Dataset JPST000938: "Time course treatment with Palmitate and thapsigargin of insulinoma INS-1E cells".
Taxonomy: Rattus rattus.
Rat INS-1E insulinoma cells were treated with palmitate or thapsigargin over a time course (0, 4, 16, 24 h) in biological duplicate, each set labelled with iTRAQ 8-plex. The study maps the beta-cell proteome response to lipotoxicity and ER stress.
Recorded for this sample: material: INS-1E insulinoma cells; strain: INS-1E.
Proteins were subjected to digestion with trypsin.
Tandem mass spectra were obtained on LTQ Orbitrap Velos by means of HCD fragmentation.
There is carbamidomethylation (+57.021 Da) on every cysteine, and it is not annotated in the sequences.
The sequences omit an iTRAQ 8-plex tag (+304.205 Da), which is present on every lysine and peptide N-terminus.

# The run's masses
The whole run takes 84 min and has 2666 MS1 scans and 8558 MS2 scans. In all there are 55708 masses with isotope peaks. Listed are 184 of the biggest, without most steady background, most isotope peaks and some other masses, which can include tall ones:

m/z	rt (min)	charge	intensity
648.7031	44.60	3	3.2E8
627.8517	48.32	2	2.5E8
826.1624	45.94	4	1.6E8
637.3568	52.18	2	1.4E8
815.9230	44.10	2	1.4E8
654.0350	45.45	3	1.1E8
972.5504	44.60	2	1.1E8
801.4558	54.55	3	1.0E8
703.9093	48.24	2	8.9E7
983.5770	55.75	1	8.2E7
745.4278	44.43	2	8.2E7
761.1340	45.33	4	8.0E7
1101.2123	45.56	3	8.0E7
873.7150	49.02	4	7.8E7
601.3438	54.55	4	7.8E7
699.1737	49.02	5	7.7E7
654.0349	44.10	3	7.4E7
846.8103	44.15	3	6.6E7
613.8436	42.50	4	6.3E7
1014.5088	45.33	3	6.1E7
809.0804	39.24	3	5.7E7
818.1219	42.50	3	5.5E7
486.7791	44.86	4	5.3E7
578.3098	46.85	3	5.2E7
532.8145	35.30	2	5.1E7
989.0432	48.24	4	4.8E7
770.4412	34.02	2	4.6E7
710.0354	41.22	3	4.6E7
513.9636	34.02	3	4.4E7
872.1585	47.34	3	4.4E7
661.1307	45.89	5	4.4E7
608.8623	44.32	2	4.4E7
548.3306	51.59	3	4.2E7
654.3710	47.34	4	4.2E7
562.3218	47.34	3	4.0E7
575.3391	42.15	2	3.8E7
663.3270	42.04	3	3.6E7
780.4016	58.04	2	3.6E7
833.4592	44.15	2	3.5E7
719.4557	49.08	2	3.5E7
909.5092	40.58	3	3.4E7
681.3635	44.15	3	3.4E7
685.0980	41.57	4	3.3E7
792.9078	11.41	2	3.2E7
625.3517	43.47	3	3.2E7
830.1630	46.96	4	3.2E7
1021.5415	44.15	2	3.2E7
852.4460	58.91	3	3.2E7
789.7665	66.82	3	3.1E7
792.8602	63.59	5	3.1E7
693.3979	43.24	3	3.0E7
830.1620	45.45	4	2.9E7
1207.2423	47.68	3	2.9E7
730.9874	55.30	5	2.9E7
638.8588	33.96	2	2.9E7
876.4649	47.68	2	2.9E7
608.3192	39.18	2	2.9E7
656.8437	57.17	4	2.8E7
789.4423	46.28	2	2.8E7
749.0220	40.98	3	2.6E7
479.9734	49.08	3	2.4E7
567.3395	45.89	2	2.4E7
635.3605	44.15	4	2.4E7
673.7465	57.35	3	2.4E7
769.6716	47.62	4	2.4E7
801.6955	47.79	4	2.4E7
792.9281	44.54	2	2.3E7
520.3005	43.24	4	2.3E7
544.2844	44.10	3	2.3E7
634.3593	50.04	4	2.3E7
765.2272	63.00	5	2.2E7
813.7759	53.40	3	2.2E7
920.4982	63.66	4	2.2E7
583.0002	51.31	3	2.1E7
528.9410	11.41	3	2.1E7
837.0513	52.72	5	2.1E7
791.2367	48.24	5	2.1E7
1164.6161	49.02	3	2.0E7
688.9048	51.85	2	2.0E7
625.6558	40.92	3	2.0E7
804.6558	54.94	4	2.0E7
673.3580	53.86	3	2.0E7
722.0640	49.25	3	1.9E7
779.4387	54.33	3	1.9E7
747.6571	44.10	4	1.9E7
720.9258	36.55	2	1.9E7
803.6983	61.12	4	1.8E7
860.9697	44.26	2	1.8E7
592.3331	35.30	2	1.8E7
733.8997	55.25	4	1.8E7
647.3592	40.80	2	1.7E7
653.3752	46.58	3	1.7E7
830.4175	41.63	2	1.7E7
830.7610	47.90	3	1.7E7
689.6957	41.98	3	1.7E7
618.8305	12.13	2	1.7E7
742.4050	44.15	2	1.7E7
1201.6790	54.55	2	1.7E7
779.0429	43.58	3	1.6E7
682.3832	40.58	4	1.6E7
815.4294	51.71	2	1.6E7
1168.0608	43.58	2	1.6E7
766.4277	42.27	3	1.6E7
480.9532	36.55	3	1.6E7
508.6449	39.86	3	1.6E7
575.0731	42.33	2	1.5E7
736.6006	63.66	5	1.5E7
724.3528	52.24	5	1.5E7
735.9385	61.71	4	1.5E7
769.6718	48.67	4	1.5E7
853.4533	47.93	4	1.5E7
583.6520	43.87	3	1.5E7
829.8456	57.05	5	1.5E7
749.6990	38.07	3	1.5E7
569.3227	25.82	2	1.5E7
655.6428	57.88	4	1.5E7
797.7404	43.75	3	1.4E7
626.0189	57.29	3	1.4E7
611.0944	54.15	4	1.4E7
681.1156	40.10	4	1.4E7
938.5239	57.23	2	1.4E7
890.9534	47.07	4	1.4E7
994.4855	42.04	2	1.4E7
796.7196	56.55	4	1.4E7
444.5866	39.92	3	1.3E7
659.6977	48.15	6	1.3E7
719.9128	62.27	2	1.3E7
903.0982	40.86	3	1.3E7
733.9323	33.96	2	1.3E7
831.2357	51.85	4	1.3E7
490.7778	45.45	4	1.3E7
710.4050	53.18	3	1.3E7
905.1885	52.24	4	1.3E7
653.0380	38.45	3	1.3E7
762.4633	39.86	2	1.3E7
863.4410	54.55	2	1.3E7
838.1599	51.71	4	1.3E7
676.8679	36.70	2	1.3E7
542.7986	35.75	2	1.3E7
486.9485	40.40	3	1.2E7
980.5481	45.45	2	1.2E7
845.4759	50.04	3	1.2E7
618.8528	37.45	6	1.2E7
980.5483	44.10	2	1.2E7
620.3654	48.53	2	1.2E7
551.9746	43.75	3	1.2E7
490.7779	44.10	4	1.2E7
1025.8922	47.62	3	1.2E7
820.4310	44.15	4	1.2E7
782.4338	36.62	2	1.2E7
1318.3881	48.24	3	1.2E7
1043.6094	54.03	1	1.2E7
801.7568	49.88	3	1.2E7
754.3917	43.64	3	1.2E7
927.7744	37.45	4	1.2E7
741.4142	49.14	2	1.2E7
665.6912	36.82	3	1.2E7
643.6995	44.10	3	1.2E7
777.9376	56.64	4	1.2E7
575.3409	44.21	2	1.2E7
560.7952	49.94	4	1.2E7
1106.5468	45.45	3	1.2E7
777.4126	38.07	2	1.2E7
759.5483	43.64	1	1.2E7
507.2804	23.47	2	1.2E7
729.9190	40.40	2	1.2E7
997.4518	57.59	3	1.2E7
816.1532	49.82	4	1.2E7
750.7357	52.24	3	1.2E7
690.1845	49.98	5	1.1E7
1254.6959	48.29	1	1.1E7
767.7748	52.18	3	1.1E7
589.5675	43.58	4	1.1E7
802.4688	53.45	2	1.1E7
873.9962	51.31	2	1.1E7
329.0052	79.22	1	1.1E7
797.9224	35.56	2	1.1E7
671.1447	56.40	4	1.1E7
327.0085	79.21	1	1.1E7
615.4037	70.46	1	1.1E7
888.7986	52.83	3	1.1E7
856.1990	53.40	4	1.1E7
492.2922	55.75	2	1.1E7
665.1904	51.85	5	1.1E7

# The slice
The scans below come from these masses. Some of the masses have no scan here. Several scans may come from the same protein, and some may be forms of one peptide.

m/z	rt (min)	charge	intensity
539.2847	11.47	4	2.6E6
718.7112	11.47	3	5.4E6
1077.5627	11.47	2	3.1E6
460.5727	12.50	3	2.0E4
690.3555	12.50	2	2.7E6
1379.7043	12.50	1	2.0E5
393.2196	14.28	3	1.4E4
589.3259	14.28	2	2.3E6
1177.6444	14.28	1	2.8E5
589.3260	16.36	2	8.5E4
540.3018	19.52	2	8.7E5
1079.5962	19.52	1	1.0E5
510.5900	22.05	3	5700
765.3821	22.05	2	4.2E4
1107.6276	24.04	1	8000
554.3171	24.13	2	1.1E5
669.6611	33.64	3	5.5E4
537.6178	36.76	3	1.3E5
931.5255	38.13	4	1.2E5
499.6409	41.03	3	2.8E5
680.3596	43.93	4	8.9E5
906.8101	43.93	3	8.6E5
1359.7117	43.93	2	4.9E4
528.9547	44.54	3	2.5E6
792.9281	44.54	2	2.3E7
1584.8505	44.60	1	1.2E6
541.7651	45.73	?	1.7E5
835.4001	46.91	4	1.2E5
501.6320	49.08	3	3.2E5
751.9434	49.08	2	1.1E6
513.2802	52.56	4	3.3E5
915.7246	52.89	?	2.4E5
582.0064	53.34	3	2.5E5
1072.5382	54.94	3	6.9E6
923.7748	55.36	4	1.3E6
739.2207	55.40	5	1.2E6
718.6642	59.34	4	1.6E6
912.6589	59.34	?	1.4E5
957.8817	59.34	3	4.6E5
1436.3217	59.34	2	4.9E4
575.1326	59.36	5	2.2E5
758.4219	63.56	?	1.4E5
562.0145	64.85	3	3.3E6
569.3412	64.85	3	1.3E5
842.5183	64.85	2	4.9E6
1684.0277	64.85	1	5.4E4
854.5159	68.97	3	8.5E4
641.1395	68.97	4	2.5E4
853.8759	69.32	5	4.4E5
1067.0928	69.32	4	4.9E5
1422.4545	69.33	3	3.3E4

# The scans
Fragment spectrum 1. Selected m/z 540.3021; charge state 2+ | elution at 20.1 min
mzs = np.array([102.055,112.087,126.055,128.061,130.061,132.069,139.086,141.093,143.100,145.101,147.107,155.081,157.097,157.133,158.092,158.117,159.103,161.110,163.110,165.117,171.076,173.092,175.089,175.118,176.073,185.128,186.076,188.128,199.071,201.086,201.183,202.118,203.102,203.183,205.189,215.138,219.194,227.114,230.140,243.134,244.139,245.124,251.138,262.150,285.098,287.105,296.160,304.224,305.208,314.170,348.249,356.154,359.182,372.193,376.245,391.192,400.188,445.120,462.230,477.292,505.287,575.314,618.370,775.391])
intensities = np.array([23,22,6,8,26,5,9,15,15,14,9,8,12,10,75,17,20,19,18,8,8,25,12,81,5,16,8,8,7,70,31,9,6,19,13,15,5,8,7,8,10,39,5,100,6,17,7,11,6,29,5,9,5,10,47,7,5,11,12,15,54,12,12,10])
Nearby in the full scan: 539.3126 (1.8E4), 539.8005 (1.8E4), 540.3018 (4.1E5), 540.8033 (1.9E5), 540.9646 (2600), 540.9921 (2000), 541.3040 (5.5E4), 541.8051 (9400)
Likeliest peptide: AELAESR
Match confidence: 90%
Other possibilities: n/a
Protein: Tropomyosin alpha-3 chain (Tpm3, Q63610, Rattus norvegicus)
Peak annotations:
* 102.055 = Imm-E
* 112.087 = Imm-R-NH3
* 157.133 = int LA-CO
* 158.092 = y1-NH3
* 173.092 = int AE-CO
* 175.118 = y1
* 185.128 = int LA
* 201.086 = int AE
* 215.138 = int EL-CO
* 243.134 = int EL
* 244.139 = y2-H2O
* 245.124 = y2-NH3
* 262.150 = y2
* 296.160 = int ELA-H2O
* 305.208 = cleaved tag
* 314.170 = int ELA
* 348.249 = a1
* 376.245 = b1
* 391.192 = y3
* 462.230 = y4
* 477.292 = a2
* 505.287 = b2
* 575.314 = y5
* 618.370 = b3

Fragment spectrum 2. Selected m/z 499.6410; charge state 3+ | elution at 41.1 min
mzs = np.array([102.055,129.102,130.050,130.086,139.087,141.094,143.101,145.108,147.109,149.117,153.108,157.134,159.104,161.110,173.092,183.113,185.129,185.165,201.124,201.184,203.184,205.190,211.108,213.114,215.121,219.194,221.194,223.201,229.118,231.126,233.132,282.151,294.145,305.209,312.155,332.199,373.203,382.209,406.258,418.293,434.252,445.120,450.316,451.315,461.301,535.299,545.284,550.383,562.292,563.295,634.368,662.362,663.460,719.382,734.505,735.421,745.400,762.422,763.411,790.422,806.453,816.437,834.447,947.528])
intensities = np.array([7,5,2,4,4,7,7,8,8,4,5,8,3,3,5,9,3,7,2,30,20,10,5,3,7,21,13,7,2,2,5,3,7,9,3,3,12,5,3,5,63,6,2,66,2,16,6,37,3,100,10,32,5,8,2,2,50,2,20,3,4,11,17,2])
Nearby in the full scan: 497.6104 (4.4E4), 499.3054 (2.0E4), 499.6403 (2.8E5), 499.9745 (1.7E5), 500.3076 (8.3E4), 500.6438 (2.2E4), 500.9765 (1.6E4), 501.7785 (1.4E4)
Likeliest peptide: EEVTAIVK
Match confidence: 99%
Other possibilities: n/a
Protein: Arf-GAP with Rho-GAP domain, ANK repeat and PH domain-containing protein 1 (Arap1, A0A8I6AQA1, Rattus norvegicus)
Peak annotations:
* 102.055 = Imm-E
* 157.134 = int AI-CO
* 173.092 = int TA
* 183.113 = int VT-H2O
* 185.129 = int AI
* 201.124 = int VT
* 211.108 = int EV-H2O
* 229.118 = int EV
* 305.209 = cleaved tag
* 406.258 = a1
* 434.252 = b1
* 451.315 = y1
* 535.299 = a2
* 545.284 = b2-H2O
* 550.383 = y2
* 563.295 = b2
* 634.368 = a3
* 662.362 = b3
* 663.460 = y3
* 734.505 = y4
* 735.421 = a4
* 745.400 = b4-H2O
* 763.411 = b4
* 806.453 = a5
* 816.437 = b5-H2O
* 834.447 = b5
* 947.528 = b6

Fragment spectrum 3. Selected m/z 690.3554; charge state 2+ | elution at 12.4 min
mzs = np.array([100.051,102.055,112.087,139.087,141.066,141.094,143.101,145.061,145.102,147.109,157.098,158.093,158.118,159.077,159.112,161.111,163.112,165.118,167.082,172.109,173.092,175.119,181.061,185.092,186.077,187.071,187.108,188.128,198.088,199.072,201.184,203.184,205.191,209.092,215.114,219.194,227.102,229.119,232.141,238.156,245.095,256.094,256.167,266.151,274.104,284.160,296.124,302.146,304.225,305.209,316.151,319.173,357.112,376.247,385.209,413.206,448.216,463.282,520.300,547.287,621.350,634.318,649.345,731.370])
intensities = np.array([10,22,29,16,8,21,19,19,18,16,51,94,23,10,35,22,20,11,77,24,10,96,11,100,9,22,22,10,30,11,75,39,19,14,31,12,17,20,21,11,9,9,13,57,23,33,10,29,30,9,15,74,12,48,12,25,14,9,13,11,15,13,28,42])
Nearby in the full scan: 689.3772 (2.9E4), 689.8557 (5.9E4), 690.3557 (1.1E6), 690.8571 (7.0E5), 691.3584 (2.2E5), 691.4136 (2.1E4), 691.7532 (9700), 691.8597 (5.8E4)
Likeliest peptide: ASGEPSVESGR
Match confidence: 99%
Other possibilities: n/a
Protein: Dihydropyrimidinase-related protein 2 (Dpysl2, A0A8I6ANE0, Rattus norvegicus)
Peak annotations:
* 102.055 = Imm-E
* 112.087 = Imm-R-NH3
* 158.093 = y1-NH3
* 175.119 = y1
* 215.114 = y2-NH3
* 232.141 = y2
* 256.094 = int SGE-H2O
* 266.151 = int PSV-H2O
* 274.104 = int SGE
* 284.160 = int PSV
* 302.146 = y3-NH3
* 305.209 = cleaved tag
* 316.151 = int SVE
* 319.173 = y3
* 376.247 = b1
* 413.206 = int EPSV
* 448.216 = y4
* 463.282 = b2
* 520.300 = b3
* 547.287 = y5
* 621.350 = a4
* 634.318 = y6
* 649.345 = b4
* 731.370 = y7

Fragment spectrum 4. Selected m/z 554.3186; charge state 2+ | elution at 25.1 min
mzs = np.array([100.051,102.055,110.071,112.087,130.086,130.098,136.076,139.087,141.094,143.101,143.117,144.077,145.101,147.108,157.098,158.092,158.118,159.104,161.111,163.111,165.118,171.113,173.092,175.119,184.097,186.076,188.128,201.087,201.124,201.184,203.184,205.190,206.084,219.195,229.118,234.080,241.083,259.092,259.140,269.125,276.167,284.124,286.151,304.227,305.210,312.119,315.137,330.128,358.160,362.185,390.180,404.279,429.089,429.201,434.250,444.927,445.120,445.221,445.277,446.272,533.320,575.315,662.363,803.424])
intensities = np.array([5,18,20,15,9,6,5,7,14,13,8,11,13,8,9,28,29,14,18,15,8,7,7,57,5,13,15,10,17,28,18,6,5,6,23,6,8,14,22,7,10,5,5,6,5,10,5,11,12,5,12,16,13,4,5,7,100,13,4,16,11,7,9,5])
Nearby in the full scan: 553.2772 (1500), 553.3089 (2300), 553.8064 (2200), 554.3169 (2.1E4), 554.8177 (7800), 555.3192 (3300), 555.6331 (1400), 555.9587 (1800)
Likeliest peptide: VEEAVTR
Match confidence: 98%
Other possibilities: n/a
Protein: HSPB1-associated protein 1 (Hspbap1, Q5BKC6, Rattus norvegicus)
Peak annotations:
* 102.055 = Imm-E
* 112.087 = Imm-R-NH3
* 158.092 = y1-NH3
* 175.119 = y1
* 259.140 = y2-NH3
* 276.167 = y2
* 305.210 = cleaved tag
* 312.119 = int EEA-H2O
* 330.128 = int EEA
* 404.279 = b1
* 429.201 = int EEAV
* 446.272 = y4
* 533.320 = b2
* 575.315 = y5
* 662.363 = b3

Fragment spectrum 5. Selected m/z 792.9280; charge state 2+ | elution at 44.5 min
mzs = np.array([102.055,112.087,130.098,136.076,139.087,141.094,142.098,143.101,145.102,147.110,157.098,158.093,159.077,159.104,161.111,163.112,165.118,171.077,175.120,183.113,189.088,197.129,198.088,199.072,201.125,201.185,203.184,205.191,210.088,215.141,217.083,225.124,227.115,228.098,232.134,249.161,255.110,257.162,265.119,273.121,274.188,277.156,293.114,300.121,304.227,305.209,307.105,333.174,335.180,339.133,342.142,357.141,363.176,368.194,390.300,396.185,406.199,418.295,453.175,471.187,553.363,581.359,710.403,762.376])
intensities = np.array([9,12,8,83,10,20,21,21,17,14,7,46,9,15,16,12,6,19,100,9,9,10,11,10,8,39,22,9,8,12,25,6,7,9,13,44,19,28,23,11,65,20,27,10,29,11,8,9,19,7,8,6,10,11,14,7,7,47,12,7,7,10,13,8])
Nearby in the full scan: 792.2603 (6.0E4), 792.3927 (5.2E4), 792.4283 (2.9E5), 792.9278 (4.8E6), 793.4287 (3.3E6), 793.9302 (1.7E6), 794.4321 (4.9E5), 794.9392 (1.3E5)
Likeliest peptide: LYEIGGGTSEVR
Match confidence: 99%
Other possibilities: n/a
Protein: Isovaleryl-CoA dehydrogenase, mitochondrial (Ivd, P12007, Rattus norvegicus)
Peak annotations:
* 102.055 = Imm-E
* 112.087 = Imm-R-NH3
* 136.076 = Imm-Y
* 158.093 = y1-NH3
* 175.120 = y1
* 257.162 = y2-NH3
* 273.121 = int GGGT
* 274.188 = y2
* 305.209 = cleaved tag
* 390.300 = a1
* 406.199 = int YEI
* 418.295 = b1
* 553.363 = a2
* 581.359 = b2
* 710.403 = b3
* 762.376 = y8

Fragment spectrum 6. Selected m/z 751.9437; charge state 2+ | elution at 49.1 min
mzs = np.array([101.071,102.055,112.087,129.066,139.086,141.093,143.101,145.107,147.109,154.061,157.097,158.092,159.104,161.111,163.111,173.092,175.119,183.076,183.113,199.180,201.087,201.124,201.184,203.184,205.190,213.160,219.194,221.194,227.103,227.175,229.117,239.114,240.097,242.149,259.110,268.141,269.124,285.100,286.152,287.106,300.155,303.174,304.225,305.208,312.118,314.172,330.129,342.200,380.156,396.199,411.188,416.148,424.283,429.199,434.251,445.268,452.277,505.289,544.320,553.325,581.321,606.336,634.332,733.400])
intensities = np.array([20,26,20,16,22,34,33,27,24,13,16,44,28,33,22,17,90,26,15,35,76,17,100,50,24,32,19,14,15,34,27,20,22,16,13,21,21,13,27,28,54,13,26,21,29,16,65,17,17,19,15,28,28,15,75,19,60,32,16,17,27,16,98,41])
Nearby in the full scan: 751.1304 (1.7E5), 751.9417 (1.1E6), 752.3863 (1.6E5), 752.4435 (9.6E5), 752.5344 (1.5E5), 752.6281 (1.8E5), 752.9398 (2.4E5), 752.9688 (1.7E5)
Likeliest peptide: EAEVLLLQQR
Match confidence: 99%
Other possibilities: n/a
Protein: Periplakin (Ppl, A6K4P2, Rattus norvegicus)
Peak annotations:
* 101.071 = Imm-Q
* 102.055 = Imm-E
* 112.087 = Imm-R-NH3
* 158.092 = y1-NH3
* 175.119 = y1
* 286.152 = y2-NH3
* 300.155 = int AEV
* 303.174 = y2
* 305.208 = cleaved tag
* 342.200 = int EVL
* 434.251 = b1
* 505.289 = b2
* 544.320 = y4
* 606.336 = a3
* 634.332 = b3
* 733.400 = b4

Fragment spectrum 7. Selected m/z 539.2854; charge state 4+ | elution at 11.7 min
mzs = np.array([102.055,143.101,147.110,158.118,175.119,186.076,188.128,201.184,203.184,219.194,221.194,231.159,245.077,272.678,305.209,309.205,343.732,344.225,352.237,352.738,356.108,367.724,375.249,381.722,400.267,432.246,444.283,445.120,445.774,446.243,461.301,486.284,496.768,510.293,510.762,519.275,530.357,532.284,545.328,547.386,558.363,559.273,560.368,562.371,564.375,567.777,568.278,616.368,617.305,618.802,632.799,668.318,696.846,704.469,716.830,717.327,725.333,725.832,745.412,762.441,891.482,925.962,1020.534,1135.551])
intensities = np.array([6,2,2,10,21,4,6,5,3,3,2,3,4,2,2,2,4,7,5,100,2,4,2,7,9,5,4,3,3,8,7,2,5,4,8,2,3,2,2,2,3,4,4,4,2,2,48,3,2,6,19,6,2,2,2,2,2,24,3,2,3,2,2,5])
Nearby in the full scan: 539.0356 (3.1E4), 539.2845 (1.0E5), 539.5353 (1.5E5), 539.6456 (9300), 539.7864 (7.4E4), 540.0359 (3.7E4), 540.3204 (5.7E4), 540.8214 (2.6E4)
Likeliest peptide: RTAEEEDEADPKR
Match confidence: 99%
Other possibilities: n/a
Protein: Parathymosin (Ptms, P04550, Rattus norvegicus)
Peak annotations:
* 102.055 = Imm-E
* 175.119 = y1
* 231.159 = b1^2
* 245.077 = int ED
* 272.678 = b2-H2O^2
* 305.209 = cleaved tag
* 344.225 = y3-NH3^2
* 352.738 = y3^2
* 381.722 = b4^2
* 445.774 = y5^2
* 446.243 = b5^2
* 510.293 = y6^2
* 510.762 = b6^2
* 530.357 = int PK
* 545.328 = b2-NH3
* 559.273 = b7-H2O^2
* 568.278 = b7^2
* 616.368 = b3-NH3
* 632.799 = b8^2
* 668.318 = b9^2
* 696.846 = y9^2
* 704.469 = y3
* 716.830 = b10-H2O^2
* 717.327 = b10-NH3^2
* 725.832 = b10^2
* 745.412 = b4-NH3
* 762.441 = b4
* 891.482 = b5
* 1020.534 = b6
* 1135.551 = b7

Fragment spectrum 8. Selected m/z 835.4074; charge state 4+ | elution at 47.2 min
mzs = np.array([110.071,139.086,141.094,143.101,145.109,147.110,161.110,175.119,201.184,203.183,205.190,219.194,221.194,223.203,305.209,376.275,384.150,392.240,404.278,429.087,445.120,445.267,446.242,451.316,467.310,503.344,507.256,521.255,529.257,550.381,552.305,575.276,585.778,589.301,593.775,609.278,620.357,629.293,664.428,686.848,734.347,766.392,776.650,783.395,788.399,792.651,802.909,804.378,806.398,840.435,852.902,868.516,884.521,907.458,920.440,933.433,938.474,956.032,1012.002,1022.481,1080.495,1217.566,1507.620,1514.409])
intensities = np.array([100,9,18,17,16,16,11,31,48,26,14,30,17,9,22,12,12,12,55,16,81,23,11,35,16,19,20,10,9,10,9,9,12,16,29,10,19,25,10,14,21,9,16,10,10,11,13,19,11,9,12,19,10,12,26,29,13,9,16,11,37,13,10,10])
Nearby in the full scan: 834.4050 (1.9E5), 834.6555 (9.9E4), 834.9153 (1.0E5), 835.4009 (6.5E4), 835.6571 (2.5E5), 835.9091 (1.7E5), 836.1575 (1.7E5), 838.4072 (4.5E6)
Likeliest peptide: VVCDEN[Deamidated]GSKGYGFVHFETQEAAER
Match confidence: 90%
Other possibilities: n/a
Protein: Polyadenylate-binding protein 1 (Pabpc1, Q9EPH8, Rattus norvegicus)
Peak annotations:
* 110.071 = Imm-H
* 175.119 = y1
* 305.209 = cleaved tag
* 376.275 = a1
* 404.278 = b1
* 446.242 = y4
* 503.344 = b2
* 575.276 = y5
* 609.278 = y10^2
* 804.378 = y7
* 907.458 = b5
* 933.433 = y8
* 938.474 = b12^2
* 1012.002 = b13^2
* 1022.481 = b6
* 1080.495 = y9
* 1217.566 = y10

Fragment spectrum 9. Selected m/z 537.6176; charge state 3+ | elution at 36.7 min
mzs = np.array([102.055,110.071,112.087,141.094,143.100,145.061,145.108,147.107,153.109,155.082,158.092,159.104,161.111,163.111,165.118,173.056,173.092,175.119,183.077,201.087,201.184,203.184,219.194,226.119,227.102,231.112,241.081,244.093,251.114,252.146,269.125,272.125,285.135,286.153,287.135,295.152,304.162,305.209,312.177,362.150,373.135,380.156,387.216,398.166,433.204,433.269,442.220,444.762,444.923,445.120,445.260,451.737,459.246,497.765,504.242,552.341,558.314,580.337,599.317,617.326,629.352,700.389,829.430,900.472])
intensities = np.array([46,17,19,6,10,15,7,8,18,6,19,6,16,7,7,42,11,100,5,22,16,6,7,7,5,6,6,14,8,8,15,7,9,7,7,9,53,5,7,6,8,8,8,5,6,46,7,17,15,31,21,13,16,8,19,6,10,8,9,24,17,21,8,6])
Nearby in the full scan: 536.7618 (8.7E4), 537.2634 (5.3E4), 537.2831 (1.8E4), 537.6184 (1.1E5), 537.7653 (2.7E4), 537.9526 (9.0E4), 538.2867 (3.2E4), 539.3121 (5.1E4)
Likeliest peptide: QFEERLAEER
Match confidence: 99%
Other possibilities: n/a
Protein: Eukaryotic translation initiation factor 3 subunit A (Eif3a, Q1JU68, Rattus norvegicus)
Peak annotations:
* 102.055 = Imm-E
* 112.087 = Imm-R-NH3
* 158.092 = y1-NH3
* 175.119 = y1
* 286.153 = y2-H2O
* 287.135 = y2-NH3
* 304.162 = y2
* 305.209 = cleaved tag
* 387.216 = y6^2
* 433.204 = y3
* 433.269 = b1
* 451.737 = y7^2
* 497.765 = b5^2
* 504.242 = y4
* 552.341 = a2
* 580.337 = b2
* 599.317 = y5-H2O
* 617.326 = y5

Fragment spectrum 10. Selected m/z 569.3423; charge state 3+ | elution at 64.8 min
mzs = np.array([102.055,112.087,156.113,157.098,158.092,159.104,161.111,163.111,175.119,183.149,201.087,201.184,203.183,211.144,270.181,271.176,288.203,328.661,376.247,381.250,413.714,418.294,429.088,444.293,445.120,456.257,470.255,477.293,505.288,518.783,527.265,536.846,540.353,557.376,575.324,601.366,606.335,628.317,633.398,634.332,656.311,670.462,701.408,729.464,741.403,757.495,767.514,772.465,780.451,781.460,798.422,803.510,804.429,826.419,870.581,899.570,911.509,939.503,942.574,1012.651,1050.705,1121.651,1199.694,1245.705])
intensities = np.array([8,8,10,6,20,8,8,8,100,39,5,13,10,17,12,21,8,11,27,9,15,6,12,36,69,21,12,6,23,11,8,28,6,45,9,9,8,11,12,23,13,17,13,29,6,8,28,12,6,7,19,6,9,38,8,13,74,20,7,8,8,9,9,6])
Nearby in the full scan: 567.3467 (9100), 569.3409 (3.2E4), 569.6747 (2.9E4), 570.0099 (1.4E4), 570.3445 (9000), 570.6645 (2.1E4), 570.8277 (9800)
Likeliest peptide: AEELGLPILGVLR with a sodium ion in place of a proton (+21.982 Da) (unlocalised)
Match confidence: 90%
Other possibilities: n/a
Protein: 3-ketoacyl-CoA thiolase A, peroxisomal (Acaa1a, P21775, Rattus norvegicus) (or a close relative)
Peak annotations:
* 102.055 = Imm-E
* 112.087 = Imm-R-NH3
* 158.092 = y1-NH3
* 175.119 = y1
* 270.181 = int LGV
* 271.176 = y2-NH3
* 288.203 = y2
* 376.247 = b1
* 381.250 = int LGLP
* 444.293 = y4
* 477.293 = a2
* 505.288 = b2
* 540.353 = y5-NH3
* 557.376 = y5
* 601.366 = y11^2
* 628.317 = a3
* 656.311 = b3
* 670.462 = y6
* 767.514 = y7
* 798.422 = a5
* 826.419 = b5
* 911.509 = a6
* 939.503 = b6
* 1050.705 = y10

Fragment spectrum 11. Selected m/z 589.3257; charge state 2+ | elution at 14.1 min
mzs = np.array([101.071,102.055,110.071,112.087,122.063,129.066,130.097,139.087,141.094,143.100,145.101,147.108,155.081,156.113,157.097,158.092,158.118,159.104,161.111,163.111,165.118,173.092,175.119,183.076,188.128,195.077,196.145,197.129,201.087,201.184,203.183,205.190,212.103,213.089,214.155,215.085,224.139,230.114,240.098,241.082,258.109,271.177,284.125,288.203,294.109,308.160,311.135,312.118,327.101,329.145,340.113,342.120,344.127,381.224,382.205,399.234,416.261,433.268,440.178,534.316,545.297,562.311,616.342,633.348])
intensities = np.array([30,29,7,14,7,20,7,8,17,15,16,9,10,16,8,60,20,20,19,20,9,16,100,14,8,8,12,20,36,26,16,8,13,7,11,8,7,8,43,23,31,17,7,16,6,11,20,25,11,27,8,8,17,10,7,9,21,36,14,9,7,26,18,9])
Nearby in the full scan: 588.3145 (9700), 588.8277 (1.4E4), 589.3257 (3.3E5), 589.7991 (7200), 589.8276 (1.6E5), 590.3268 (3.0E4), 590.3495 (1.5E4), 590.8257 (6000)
Likeliest peptide: QEAEQLR
Match confidence: 90%
Other possibilities: n/a
Protein: Guanine nucleotide-binding protein G(I)/G(S)/G(T) subunit beta-2 (Gnb2, P54313, Rattus norvegicus) (or a close relative)
Peak annotations:
* 101.071 = Imm-Q
* 102.055 = Imm-E
* 112.087 = Imm-R-NH3
* 158.092 = y1-NH3
* 175.119 = y1
* 271.177 = y2-NH3
* 288.203 = y2
* 311.135 = int AEQ-H2O
* 329.145 = int AEQ
* 399.234 = y3-NH3
* 416.261 = y3
* 433.268 = b1
* 534.316 = a2
* 545.297 = y4
* 562.311 = b2
* 616.342 = y5
* 633.348 = b3

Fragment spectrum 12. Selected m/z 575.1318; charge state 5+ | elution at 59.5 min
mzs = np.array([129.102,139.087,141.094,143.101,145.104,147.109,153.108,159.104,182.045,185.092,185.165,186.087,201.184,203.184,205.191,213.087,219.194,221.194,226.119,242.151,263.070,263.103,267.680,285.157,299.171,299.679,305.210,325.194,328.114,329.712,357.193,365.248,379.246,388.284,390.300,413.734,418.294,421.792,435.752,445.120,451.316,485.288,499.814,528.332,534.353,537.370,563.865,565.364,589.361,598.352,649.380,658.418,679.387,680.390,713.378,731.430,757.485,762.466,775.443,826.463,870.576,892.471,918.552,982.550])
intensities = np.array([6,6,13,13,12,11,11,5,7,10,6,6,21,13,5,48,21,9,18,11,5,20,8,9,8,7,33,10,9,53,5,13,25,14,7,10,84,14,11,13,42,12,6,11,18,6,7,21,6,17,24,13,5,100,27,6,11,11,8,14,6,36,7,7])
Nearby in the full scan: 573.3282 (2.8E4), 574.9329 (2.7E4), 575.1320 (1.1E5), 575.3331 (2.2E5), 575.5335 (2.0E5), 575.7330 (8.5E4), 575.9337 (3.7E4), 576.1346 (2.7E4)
Likeliest peptide: LFDPDPQKVLQGVIDM[Oxidation]K
Match confidence: 99%
Other possibilities: n/a
Protein: Armadillo repeat-containing protein 8 (Armc8, F1M943, Rattus norvegicus)
Peak annotations:
* 267.680 = y2-CH4SO^2
* 285.157 = int QGV
* 299.171 = int LQG
* 299.679 = y2^2
* 305.210 = cleaved tag
* 325.194 = y3-CH4SO^2
* 328.114 = int DPD
* 357.193 = y3^2
* 390.300 = a1
* 413.734 = y4^2
* 418.294 = b1
* 451.316 = y1
* 534.353 = y2-CH4SO
* 537.370 = a2
* 565.364 = b2
* 598.352 = y2
* 649.380 = y3-CH4SO
* 658.418 = int PQK
* 680.390 = b3
* 713.378 = y3
* 757.485 = int PQKV
* 762.466 = y4-CH4SO
* 775.443 = b8^2
* 826.463 = y4
* 870.576 = int PQKVL
* 892.471 = b5
* 918.552 = y6-CH4SO
* 982.550 = y6

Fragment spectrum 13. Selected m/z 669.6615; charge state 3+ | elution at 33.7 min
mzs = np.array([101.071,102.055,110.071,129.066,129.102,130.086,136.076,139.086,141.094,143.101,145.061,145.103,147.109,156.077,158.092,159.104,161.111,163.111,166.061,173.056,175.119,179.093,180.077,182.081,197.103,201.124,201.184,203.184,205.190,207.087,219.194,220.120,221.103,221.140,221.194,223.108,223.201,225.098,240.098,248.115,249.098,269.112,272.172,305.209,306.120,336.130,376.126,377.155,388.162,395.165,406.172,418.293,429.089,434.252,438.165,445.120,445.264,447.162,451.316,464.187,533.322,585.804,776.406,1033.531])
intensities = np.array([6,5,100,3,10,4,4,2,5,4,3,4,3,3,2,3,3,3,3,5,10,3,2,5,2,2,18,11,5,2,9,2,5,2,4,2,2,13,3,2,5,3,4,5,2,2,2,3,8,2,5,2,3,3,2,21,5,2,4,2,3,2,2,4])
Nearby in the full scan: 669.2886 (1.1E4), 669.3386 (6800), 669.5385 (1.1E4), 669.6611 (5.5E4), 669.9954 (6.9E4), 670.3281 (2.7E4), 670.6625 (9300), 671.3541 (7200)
Likeliest peptide: no reliable match

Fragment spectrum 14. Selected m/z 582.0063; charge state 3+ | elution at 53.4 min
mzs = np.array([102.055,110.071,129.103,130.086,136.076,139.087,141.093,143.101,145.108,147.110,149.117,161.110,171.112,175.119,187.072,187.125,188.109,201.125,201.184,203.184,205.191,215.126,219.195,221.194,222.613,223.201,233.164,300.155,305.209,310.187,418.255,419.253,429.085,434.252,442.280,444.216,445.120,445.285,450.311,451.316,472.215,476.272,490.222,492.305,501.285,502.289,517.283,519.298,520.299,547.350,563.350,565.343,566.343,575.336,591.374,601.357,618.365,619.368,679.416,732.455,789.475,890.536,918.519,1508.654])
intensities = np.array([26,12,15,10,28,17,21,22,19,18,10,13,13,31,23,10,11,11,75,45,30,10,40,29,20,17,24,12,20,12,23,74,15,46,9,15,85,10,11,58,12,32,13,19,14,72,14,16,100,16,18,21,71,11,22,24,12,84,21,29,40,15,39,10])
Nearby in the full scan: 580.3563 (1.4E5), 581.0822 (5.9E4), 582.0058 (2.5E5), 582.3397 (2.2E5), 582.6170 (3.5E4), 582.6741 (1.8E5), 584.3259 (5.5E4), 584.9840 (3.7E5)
Likeliest peptide: NTVLGEFIDK
Match confidence: 99%
Other possibilities: n/a
Protein: Pyridoxal phosphate phosphatase PHOSPHO2 (Phospho2, Q66HC4, Rattus norvegicus)
Peak annotations:
* 102.055 = Imm-E
* 300.155 = int LGE
* 305.209 = cleaved tag
* 419.253 = b1
* 451.316 = y1
* 492.305 = a2
* 502.289 = b2-H2O
* 520.299 = b2
* 566.343 = y2
* 591.374 = a3
* 601.357 = b3-H2O
* 619.368 = b3
* 679.416 = y3
* 732.455 = b4
* 789.475 = b5
* 918.519 = b6

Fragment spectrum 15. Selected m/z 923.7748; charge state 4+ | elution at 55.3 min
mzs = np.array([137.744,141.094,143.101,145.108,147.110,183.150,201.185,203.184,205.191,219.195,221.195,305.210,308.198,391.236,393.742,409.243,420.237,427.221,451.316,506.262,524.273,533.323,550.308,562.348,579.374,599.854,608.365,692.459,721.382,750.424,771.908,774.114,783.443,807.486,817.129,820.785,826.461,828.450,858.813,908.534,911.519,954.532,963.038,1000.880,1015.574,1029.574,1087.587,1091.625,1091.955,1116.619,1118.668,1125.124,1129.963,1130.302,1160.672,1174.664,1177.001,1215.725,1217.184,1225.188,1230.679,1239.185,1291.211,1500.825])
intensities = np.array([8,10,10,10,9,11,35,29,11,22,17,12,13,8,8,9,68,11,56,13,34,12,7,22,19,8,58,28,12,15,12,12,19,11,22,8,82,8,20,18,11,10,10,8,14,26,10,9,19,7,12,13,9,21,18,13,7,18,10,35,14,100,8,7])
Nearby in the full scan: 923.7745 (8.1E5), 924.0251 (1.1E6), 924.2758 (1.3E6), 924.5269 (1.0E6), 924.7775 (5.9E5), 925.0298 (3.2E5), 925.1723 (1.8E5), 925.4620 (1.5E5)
Likeliest peptide: DLPRPSEVNETILRPLNVEPPLTDLQK
Match confidence: 99%
Other possibilities: n/a
Protein: Cell division cycle 5-like protein (Cdc5l, O08837, Rattus norvegicus)
Peak annotations:
* 305.210 = cleaved tag
* 308.198 = int PPL
* 393.742 = b4^2
* 409.243 = int PPLT
* 420.237 = b1
* 427.221 = int PLTD
* 451.316 = y1
* 524.273 = int PPLTD
* 533.323 = b2
* 550.308 = b7^2
* 562.348 = y2-NH3
* 579.374 = y2
* 608.365 = y8^2
* 692.459 = y3
* 721.382 = b10^2
* 750.424 = b17^3
* 771.908 = b11^2
* 783.443 = b18^3
* 807.486 = y4
* 826.461 = b19^3
* 828.450 = b12^2
* 858.813 = b20^3
* 908.534 = y5
* 954.532 = b14-NH3^2
* 963.038 = b14^2
* 1000.880 = b24^3
* 1091.625 = y26^3
* 1091.955 = y26^3 isotope
* 1116.619 = b17-NH3^2
* 1118.668 = y7
* 1125.124 = b17^2
* 1174.664 = b18^2
* 1215.725 = y8
* 1230.679 = b19-NH3^2
* 1239.185 = b19^2
* 1500.825 = b24^2

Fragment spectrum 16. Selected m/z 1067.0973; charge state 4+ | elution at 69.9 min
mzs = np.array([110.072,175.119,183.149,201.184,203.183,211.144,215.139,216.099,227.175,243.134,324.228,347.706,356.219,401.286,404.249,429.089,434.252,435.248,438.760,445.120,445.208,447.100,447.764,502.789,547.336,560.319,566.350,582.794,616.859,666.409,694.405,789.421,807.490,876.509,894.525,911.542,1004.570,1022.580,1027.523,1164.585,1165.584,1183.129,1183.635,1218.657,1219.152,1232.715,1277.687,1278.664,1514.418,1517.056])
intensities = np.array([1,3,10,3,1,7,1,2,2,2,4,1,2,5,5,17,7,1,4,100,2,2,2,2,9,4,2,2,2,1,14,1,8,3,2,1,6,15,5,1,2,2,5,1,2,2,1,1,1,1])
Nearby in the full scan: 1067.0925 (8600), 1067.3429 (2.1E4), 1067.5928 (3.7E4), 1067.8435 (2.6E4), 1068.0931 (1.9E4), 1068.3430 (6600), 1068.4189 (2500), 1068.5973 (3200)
Likeliest peptide: EIFLSQPILLELEAPLKICGDIHGQYYDLLR
Match confidence: 90%
Other possibilities: n/a
Protein: Serine/threonine-protein phosphatase PP1-alpha catalytic subunit (Ppp1ca, P62138, Rattus norvegicus) (or a close relative)
Peak annotations:
* 110.072 = Imm-H
* 175.119 = y1
* 324.228 = int PIL
* 356.219 = int LLE
* 401.286 = y3
* 434.252 = b1
* 435.248 = b1 isotope
* 547.336 = b2
* 566.350 = int PILLE
* 582.794 = y9^2
* 666.409 = a3
* 694.405 = b3
* 807.490 = b4
* 876.509 = b5-H2O
* 894.525 = b5
* 1004.570 = b6-H2O
* 1022.580 = b6
* 1027.523 = y8
* 1164.585 = y9
* 1183.129 = y17^2
* 1183.635 = y17^2 isotope
* 1218.657 = y18^2
* 1219.152 = y18^2 isotope
* 1232.715 = b8
* 1277.687 = y10

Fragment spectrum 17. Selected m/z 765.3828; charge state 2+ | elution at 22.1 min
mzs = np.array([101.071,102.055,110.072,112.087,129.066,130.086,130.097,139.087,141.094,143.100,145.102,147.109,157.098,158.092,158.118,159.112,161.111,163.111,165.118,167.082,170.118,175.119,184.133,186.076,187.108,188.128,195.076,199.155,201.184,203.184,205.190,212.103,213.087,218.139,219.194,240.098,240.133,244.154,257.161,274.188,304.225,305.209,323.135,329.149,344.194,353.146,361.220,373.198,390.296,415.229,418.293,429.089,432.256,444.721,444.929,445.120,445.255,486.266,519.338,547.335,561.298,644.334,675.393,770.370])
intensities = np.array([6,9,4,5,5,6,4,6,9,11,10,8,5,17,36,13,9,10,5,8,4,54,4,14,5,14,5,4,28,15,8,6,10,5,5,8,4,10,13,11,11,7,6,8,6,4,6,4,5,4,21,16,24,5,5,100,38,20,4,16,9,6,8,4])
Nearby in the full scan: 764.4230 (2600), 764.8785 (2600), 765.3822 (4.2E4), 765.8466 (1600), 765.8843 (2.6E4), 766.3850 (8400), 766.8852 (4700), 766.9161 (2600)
Likeliest peptide: LEQM[Oxidation]M[Oxidation]EASVR
Match confidence: 99%
Other possibilities: n/a
Protein: Vacuolar protein sorting 13 homolog C (Vps13c, A0A8I5ZMR7, Rattus norvegicus)
Peak annotations:
* 101.071 = Imm-Q
* 102.055 = Imm-E
* 112.087 = Imm-R-NH3
* 158.092 = y1-NH3
* 175.119 = y1
* 257.161 = y2-NH3
* 274.188 = y2
* 305.209 = cleaved tag
* 344.194 = y3-NH3
* 361.220 = y3
* 390.296 = a1
* 415.229 = y4-NH3
* 418.293 = b1
* 432.256 = y4
* 519.338 = a2
* 547.335 = b2
* 561.298 = y5
* 644.334 = y6-CH4SO
* 675.393 = b3

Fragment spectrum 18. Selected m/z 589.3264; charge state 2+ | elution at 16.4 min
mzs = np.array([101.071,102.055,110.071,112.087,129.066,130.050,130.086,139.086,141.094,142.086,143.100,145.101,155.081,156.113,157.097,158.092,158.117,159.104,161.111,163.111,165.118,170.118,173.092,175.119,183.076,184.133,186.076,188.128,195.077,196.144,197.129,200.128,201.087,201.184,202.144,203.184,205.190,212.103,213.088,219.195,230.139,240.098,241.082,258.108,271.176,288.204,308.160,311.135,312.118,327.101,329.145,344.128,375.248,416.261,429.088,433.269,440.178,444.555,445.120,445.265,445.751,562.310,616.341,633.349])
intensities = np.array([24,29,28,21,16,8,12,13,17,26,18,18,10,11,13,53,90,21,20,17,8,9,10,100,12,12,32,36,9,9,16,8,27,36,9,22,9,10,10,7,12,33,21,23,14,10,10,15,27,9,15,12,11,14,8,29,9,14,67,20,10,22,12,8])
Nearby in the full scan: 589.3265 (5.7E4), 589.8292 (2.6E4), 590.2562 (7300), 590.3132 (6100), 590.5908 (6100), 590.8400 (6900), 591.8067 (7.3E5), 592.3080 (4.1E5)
Same precursor as scan 11, but 2 min later. The peaks in common include scan 11's b1, b2, b3, y1, y2, y3 and y5.
Likeliest peptide: QEAEQLR
Match confidence: 85%
Other possibilities: n/a
Protein: Guanine nucleotide-binding protein G(I)/G(S)/G(T) subunit beta-2 (Gnb2, P54313, Rattus norvegicus) (or a close relative)
Peak annotations:
* 101.071 = Imm-Q
* 102.055 = Imm-E
* 112.087 = Imm-R-NH3
* 158.092 = y1-NH3
* 175.119 = y1
* 271.176 = y2-NH3
* 288.204 = y2
* 311.135 = int AEQ-H2O
* 329.145 = int AEQ
* 416.261 = y3
* 433.269 = b1
* 562.310 = b2
* 616.341 = y5
* 633.349 = b3

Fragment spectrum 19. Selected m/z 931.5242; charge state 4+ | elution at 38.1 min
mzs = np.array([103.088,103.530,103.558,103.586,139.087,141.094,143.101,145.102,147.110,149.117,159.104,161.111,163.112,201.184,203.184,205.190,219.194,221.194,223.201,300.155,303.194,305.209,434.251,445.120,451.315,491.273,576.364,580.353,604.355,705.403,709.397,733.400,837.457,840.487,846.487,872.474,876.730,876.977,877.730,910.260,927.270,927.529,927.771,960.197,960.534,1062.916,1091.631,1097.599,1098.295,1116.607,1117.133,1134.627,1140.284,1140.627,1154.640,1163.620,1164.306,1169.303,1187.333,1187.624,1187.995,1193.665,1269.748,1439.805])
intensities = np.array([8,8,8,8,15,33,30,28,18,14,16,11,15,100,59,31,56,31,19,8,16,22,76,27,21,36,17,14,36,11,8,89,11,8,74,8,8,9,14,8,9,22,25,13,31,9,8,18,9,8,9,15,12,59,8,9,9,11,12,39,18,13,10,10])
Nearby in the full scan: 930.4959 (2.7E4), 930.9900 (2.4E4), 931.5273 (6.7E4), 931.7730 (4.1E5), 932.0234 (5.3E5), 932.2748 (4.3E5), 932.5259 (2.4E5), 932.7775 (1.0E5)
Likeliest peptide: no confident match

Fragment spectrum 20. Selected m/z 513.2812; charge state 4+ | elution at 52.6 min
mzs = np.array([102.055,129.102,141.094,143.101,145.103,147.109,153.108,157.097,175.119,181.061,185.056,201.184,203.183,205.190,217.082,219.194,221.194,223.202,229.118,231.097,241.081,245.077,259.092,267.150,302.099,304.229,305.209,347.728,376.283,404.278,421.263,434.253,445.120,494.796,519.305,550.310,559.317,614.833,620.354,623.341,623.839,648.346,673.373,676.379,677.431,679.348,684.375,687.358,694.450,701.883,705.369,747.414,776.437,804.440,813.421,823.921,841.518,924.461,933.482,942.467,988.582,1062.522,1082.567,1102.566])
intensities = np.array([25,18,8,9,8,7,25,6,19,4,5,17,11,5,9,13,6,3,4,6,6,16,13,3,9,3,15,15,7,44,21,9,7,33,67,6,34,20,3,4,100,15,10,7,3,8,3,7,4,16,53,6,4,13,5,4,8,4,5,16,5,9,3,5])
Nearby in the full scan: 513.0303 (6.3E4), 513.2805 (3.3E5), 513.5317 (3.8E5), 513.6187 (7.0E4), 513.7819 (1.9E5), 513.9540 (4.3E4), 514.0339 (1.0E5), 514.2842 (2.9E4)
Likeliest peptide: VDEGVEEFFSKR
Match confidence: 99%
Other possibilities: n/a
Protein: Capping protein regulator and myosin 1 linker 2 (Carmil2, A0A8I6AF10, Rattus norvegicus)
Peak annotations:
* 102.055 = Imm-E
* 129.102 = int GV-CO
* 157.097 = int GV
* 175.119 = y1
* 217.082 = int DE-CO
* 229.118 = int VE
* 231.097 = int EE-CO
* 241.081 = int EE-H2O
* 245.077 = int DE
* 259.092 = int EE
* 302.099 = int DEG
* 305.209 = cleaved tag
* 347.728 = y3^2
* 376.283 = a1
* 404.278 = b1
* 421.263 = y4^2
* 494.796 = y5^2
* 519.305 = b2
* 550.310 = y6-H2O^2
* 559.317 = y6^2
* 614.833 = y7-H2O^2
* 620.354 = a3
* 623.839 = y7^2
* 648.346 = b3
* 673.373 = y8^2
* 687.358 = b4-H2O
* 694.450 = y3
* 701.883 = y9^2
* 705.369 = b4
* 776.437 = a5
* 804.440 = b5
* 823.921 = y11^2
* 841.518 = y4
* 933.482 = b6
* 988.582 = y5
* 1062.522 = b7

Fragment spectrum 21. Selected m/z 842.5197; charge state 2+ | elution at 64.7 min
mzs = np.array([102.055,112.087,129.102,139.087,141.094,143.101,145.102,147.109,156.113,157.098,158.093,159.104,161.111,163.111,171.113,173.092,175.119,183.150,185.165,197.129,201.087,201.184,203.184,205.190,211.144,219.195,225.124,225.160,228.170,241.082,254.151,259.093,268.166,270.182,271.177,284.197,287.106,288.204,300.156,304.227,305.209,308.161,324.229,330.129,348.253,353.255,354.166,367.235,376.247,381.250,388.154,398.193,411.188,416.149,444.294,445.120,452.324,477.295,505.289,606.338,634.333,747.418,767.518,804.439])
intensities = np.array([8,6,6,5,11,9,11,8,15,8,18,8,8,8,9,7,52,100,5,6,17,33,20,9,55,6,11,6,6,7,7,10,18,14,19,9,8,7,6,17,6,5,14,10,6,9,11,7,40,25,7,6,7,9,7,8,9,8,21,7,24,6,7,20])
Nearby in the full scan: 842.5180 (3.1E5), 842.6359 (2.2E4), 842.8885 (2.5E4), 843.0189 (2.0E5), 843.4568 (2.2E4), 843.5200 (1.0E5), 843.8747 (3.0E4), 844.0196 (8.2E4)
Relative to scan 10, this peptide measures about 21.98 Da lighter. Shared peaks include that scan's b1, b2, y1, y2, y4 and y7. Shifted by that mass: that scan's b3 to 634.333, b5 to 804.439.
Likeliest peptide: AEELGLPILGVLR
Match confidence: 99%
Other possibilities: n/a
Protein: 3-ketoacyl-CoA thiolase A, peroxisomal (Acaa1a, P21775, Rattus norvegicus) (or a close relative)
Peak annotations:
* 102.055 = Imm-E
* 112.087 = Imm-R-NH3
* 158.093 = y1-NH3
* 175.119 = y1
* 268.166 = int GLP
* 270.182 = int LGV
* 271.177 = y2-NH3
* 284.197 = int LGL
* 288.204 = y2
* 300.156 = int ELG
* 305.209 = cleaved tag
* 324.229 = int LPI
* 348.253 = a1
* 376.247 = b1
* 381.250 = int LGLP
* 444.294 = y4
* 477.295 = a2
* 505.289 = b2
* 606.338 = a3
* 634.333 = b3
* 747.418 = b4
* 767.518 = y7
* 804.439 = b5

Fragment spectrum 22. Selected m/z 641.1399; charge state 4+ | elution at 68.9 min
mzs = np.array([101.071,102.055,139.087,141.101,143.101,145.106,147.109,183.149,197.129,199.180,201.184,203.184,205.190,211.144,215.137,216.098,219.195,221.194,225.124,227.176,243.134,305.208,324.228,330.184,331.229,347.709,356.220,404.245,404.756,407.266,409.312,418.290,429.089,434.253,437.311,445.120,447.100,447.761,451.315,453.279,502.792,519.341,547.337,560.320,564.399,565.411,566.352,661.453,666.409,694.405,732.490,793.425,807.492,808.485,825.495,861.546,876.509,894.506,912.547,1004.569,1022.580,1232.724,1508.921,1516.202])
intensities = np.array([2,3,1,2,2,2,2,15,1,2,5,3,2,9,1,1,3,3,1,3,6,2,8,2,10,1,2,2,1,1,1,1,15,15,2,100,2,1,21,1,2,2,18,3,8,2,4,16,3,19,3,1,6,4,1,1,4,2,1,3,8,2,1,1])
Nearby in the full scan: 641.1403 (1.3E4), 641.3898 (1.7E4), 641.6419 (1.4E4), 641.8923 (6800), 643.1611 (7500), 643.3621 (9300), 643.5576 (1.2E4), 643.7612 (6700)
Compared with scan 16, this peptide measures about 1703.83 Da lighter. Shared peaks include that scan's b1, b2, b3, b4, b6 and b8.
Likeliest peptide: EIFLSQPILLELEAPLK
Match confidence: 99%
Other possibilities: n/a
Protein: Serine/threonine-protein phosphatase PP1-alpha catalytic subunit (Ppp1ca, P62138, Rattus norvegicus) (or a close relative)
Peak annotations:
* 101.071 = Imm-Q
* 102.055 = Imm-E
* 305.208 = cleaved tag
* 324.228 = int PIL
* 331.229 = y3^2
* 356.220 = int LLE
* 434.253 = b1
* 437.311 = int PILL
* 451.315 = y1
* 519.341 = a2
* 547.337 = b2
* 564.399 = y2
* 565.411 = y2 isotope
* 566.352 = int PILLE
* 661.453 = y3
* 666.409 = a3
* 694.405 = b3
* 732.490 = y4
* 807.492 = b4
* 808.485 = b4 isotope
* 876.509 = b5-H2O
* 1004.569 = b6-H2O
* 1022.580 = b6
* 1232.724 = b8

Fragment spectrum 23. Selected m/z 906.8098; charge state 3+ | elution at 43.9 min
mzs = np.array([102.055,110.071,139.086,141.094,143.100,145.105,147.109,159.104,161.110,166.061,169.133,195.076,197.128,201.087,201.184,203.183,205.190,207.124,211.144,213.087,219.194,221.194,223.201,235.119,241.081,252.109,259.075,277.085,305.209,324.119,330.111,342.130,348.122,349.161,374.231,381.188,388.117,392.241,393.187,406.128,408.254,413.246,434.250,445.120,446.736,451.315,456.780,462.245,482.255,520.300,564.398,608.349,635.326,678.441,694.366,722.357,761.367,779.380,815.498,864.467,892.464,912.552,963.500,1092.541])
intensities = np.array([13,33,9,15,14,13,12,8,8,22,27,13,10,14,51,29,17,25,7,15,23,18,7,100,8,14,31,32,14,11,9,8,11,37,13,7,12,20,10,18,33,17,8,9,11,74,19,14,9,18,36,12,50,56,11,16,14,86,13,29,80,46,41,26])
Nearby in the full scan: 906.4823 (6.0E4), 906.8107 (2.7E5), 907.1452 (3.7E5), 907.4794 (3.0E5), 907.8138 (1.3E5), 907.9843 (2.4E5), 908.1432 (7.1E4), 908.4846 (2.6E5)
Likeliest peptide: SQDSGIAEM[Oxidation]EELPVPHNIK
Match confidence: 99%
Other possibilities: n/a
Protein: Phytanoyl-CoA hydroxylase-interacting protein-like (Phyhipl, Q6AYN4, Rattus norvegicus)
Peak annotations:
* 102.055 = Imm-E
* 110.071 = Imm-H
* 169.133 = int PV-CO
* 197.128 = int PV
* 201.087 = int AE
* 207.124 = int PH-CO
* 211.144 = int LP
* 235.119 = int PH
* 252.109 = int HN
* 259.075 = int EM[Oxidation]-H2O
* 277.085 = int EM[Oxidation]
* 305.209 = cleaved tag
* 330.111 = int AEM[Oxidation]-H2O
* 348.122 = int AEM[Oxidation]
* 349.161 = int PHN
* 388.117 = int EM[Oxidation]E-H2O
* 392.241 = b1
* 406.128 = int EM[Oxidation]E
* 408.254 = y4^2
* 451.315 = y1
* 456.780 = y5^2
* 462.245 = int PHNI
* 520.300 = b2
* 564.398 = y2
* 635.326 = b3
* 678.441 = y3
* 694.366 = a4
* 722.357 = b4
* 761.367 = b5-H2O
* 779.380 = b5
* 815.498 = y4
* 864.467 = a6
* 892.464 = b6
* 912.552 = y5
* 963.500 = b7
* 1092.541 = b8

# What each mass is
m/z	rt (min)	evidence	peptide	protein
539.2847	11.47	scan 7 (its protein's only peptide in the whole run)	RTAEEEDEADPKR	Ptms (rests on one peptide)
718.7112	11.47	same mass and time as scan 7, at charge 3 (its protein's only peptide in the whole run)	RTAEEEDEADPKR	Ptms (rests on one peptide)
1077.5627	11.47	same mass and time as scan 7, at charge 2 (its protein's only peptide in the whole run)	RTAEEEDEADPKR	Ptms (rests on one peptide)
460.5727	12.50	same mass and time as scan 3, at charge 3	ASGEPSVESGR	Dpysl2
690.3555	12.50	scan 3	ASGEPSVESGR	Dpysl2
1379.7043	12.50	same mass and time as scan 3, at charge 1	ASGEPSVESGR	Dpysl2
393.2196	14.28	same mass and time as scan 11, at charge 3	QEAEQLR	Gnb2 (or a close relative)
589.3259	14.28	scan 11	QEAEQLR	Gnb2 (or a close relative)
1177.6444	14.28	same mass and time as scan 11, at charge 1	QEAEQLR	Gnb2 (or a close relative)
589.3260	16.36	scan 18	QEAEQLR	Gnb2 (or a close relative)
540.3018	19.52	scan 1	AELAESR	Tpm3
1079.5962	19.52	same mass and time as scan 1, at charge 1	AELAESR	Tpm3
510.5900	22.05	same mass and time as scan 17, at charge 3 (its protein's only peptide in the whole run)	LEQM[Oxidation]M[Oxidation]EASVR	Vps13c (rests on one peptide)
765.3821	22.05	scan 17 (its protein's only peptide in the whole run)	LEQM[Oxidation]M[Oxidation]EASVR	Vps13c (rests on one peptide)
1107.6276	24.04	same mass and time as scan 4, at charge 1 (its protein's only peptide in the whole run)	VEEAVTR	Hspbap1 (rests on one peptide)
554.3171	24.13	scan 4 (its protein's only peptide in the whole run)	VEEAVTR	Hspbap1 (rests on one peptide)
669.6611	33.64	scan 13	unassigned	-
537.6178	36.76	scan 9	QFEERLAEER	Eif3a
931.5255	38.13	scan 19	unassigned	-
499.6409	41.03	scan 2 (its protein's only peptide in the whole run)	EEVTAIVK	Arap1 (rests on one peptide)
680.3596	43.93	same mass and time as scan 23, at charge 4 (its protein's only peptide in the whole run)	SQDSGIAEM[Oxidation]EELPVPHNIK	Phyhipl (rests on one peptide)
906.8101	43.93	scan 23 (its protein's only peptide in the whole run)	SQDSGIAEM[Oxidation]EELPVPHNIK	Phyhipl (rests on one peptide)
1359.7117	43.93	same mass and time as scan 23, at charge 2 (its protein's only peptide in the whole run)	SQDSGIAEM[Oxidation]EELPVPHNIK	Phyhipl (rests on one peptide)
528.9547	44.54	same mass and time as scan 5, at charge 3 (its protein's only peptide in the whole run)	LYEIGGGTSEVR	Ivd (rests on one peptide)
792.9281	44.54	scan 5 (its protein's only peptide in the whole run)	LYEIGGGTSEVR	Ivd (rests on one peptide)
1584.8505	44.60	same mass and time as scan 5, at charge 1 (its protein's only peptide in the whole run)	LYEIGGGTSEVR	Ivd (rests on one peptide)
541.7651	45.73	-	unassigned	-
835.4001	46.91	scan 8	VVCDEN[Deamidated]GSKGYGFVHFETQEAAER	Pabpc1
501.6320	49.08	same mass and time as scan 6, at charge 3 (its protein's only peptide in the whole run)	EAEVLLLQQR	Ppl (rests on one peptide)
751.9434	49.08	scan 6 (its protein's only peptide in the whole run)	EAEVLLLQQR	Ppl (rests on one peptide)
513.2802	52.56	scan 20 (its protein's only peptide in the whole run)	VDEGVEEFFSKR	Carmil2 (rests on one peptide)
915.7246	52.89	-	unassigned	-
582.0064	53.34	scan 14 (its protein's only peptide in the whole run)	NTVLGEFIDK	Phospho2 (rests on one peptide)
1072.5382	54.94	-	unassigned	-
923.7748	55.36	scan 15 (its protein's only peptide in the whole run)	DLPRPSEVNETILRPLNVEPPLTDLQK	Cdc5l (rests on one peptide)
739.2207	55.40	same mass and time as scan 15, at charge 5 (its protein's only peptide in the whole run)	DLPRPSEVNETILRPLNVEPPLTDLQK	Cdc5l (rests on one peptide)
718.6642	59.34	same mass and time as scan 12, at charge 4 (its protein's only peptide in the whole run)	LFDPDPQKVLQGVIDM[Oxidation]K	Armc8 (rests on one peptide)
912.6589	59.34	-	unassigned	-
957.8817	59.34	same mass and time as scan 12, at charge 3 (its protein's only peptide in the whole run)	LFDPDPQKVLQGVIDM[Oxidation]K	Armc8 (rests on one peptide)
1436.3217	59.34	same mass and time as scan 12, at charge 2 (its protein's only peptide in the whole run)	LFDPDPQKVLQGVIDM[Oxidation]K	Armc8 (rests on one peptide)
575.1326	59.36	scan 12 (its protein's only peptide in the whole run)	LFDPDPQKVLQGVIDM[Oxidation]K	Armc8 (rests on one peptide)
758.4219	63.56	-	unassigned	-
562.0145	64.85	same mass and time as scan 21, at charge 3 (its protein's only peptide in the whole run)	AEELGLPILGVLR	Acaa1a (or a close relative) (rests on one peptide)
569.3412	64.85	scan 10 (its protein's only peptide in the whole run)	AEELGLPILGVLR + a sodium ion in place of a proton (+21.982 Da) (site open)	Acaa1a (or a close relative) (rests on one peptide)
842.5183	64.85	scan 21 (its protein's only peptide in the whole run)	AEELGLPILGVLR	Acaa1a (or a close relative) (rests on one peptide)
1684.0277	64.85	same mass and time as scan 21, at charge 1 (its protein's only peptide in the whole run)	AEELGLPILGVLR	Acaa1a (or a close relative) (rests on one peptide)
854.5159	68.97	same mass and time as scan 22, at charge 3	EIFLSQPILLELEAPLK	Ppp1ca (or a close relative)
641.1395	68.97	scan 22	EIFLSQPILLELEAPLK	Ppp1ca (or a close relative)
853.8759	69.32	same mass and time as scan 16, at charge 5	EIFLSQPILLELEAPLKICGDIHGQYYDLLR	Ppp1ca (or a close relative)
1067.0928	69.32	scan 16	EIFLSQPILLELEAPLKICGDIHGQYYDLLR	Ppp1ca (or a close relative)
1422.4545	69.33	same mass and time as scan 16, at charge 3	EIFLSQPILLELEAPLKICGDIHGQYYDLLR	Ppp1ca (or a close relative)

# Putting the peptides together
- Scans 16 and 22: 2 peptides of Serine/threonine-protein phosphatase PP1-alpha catalytic subunit (Ppp1ca, P62138, Rattus norvegicus). These scans cover residues 44-74 of its 330 residues. Each could also come from a close relative.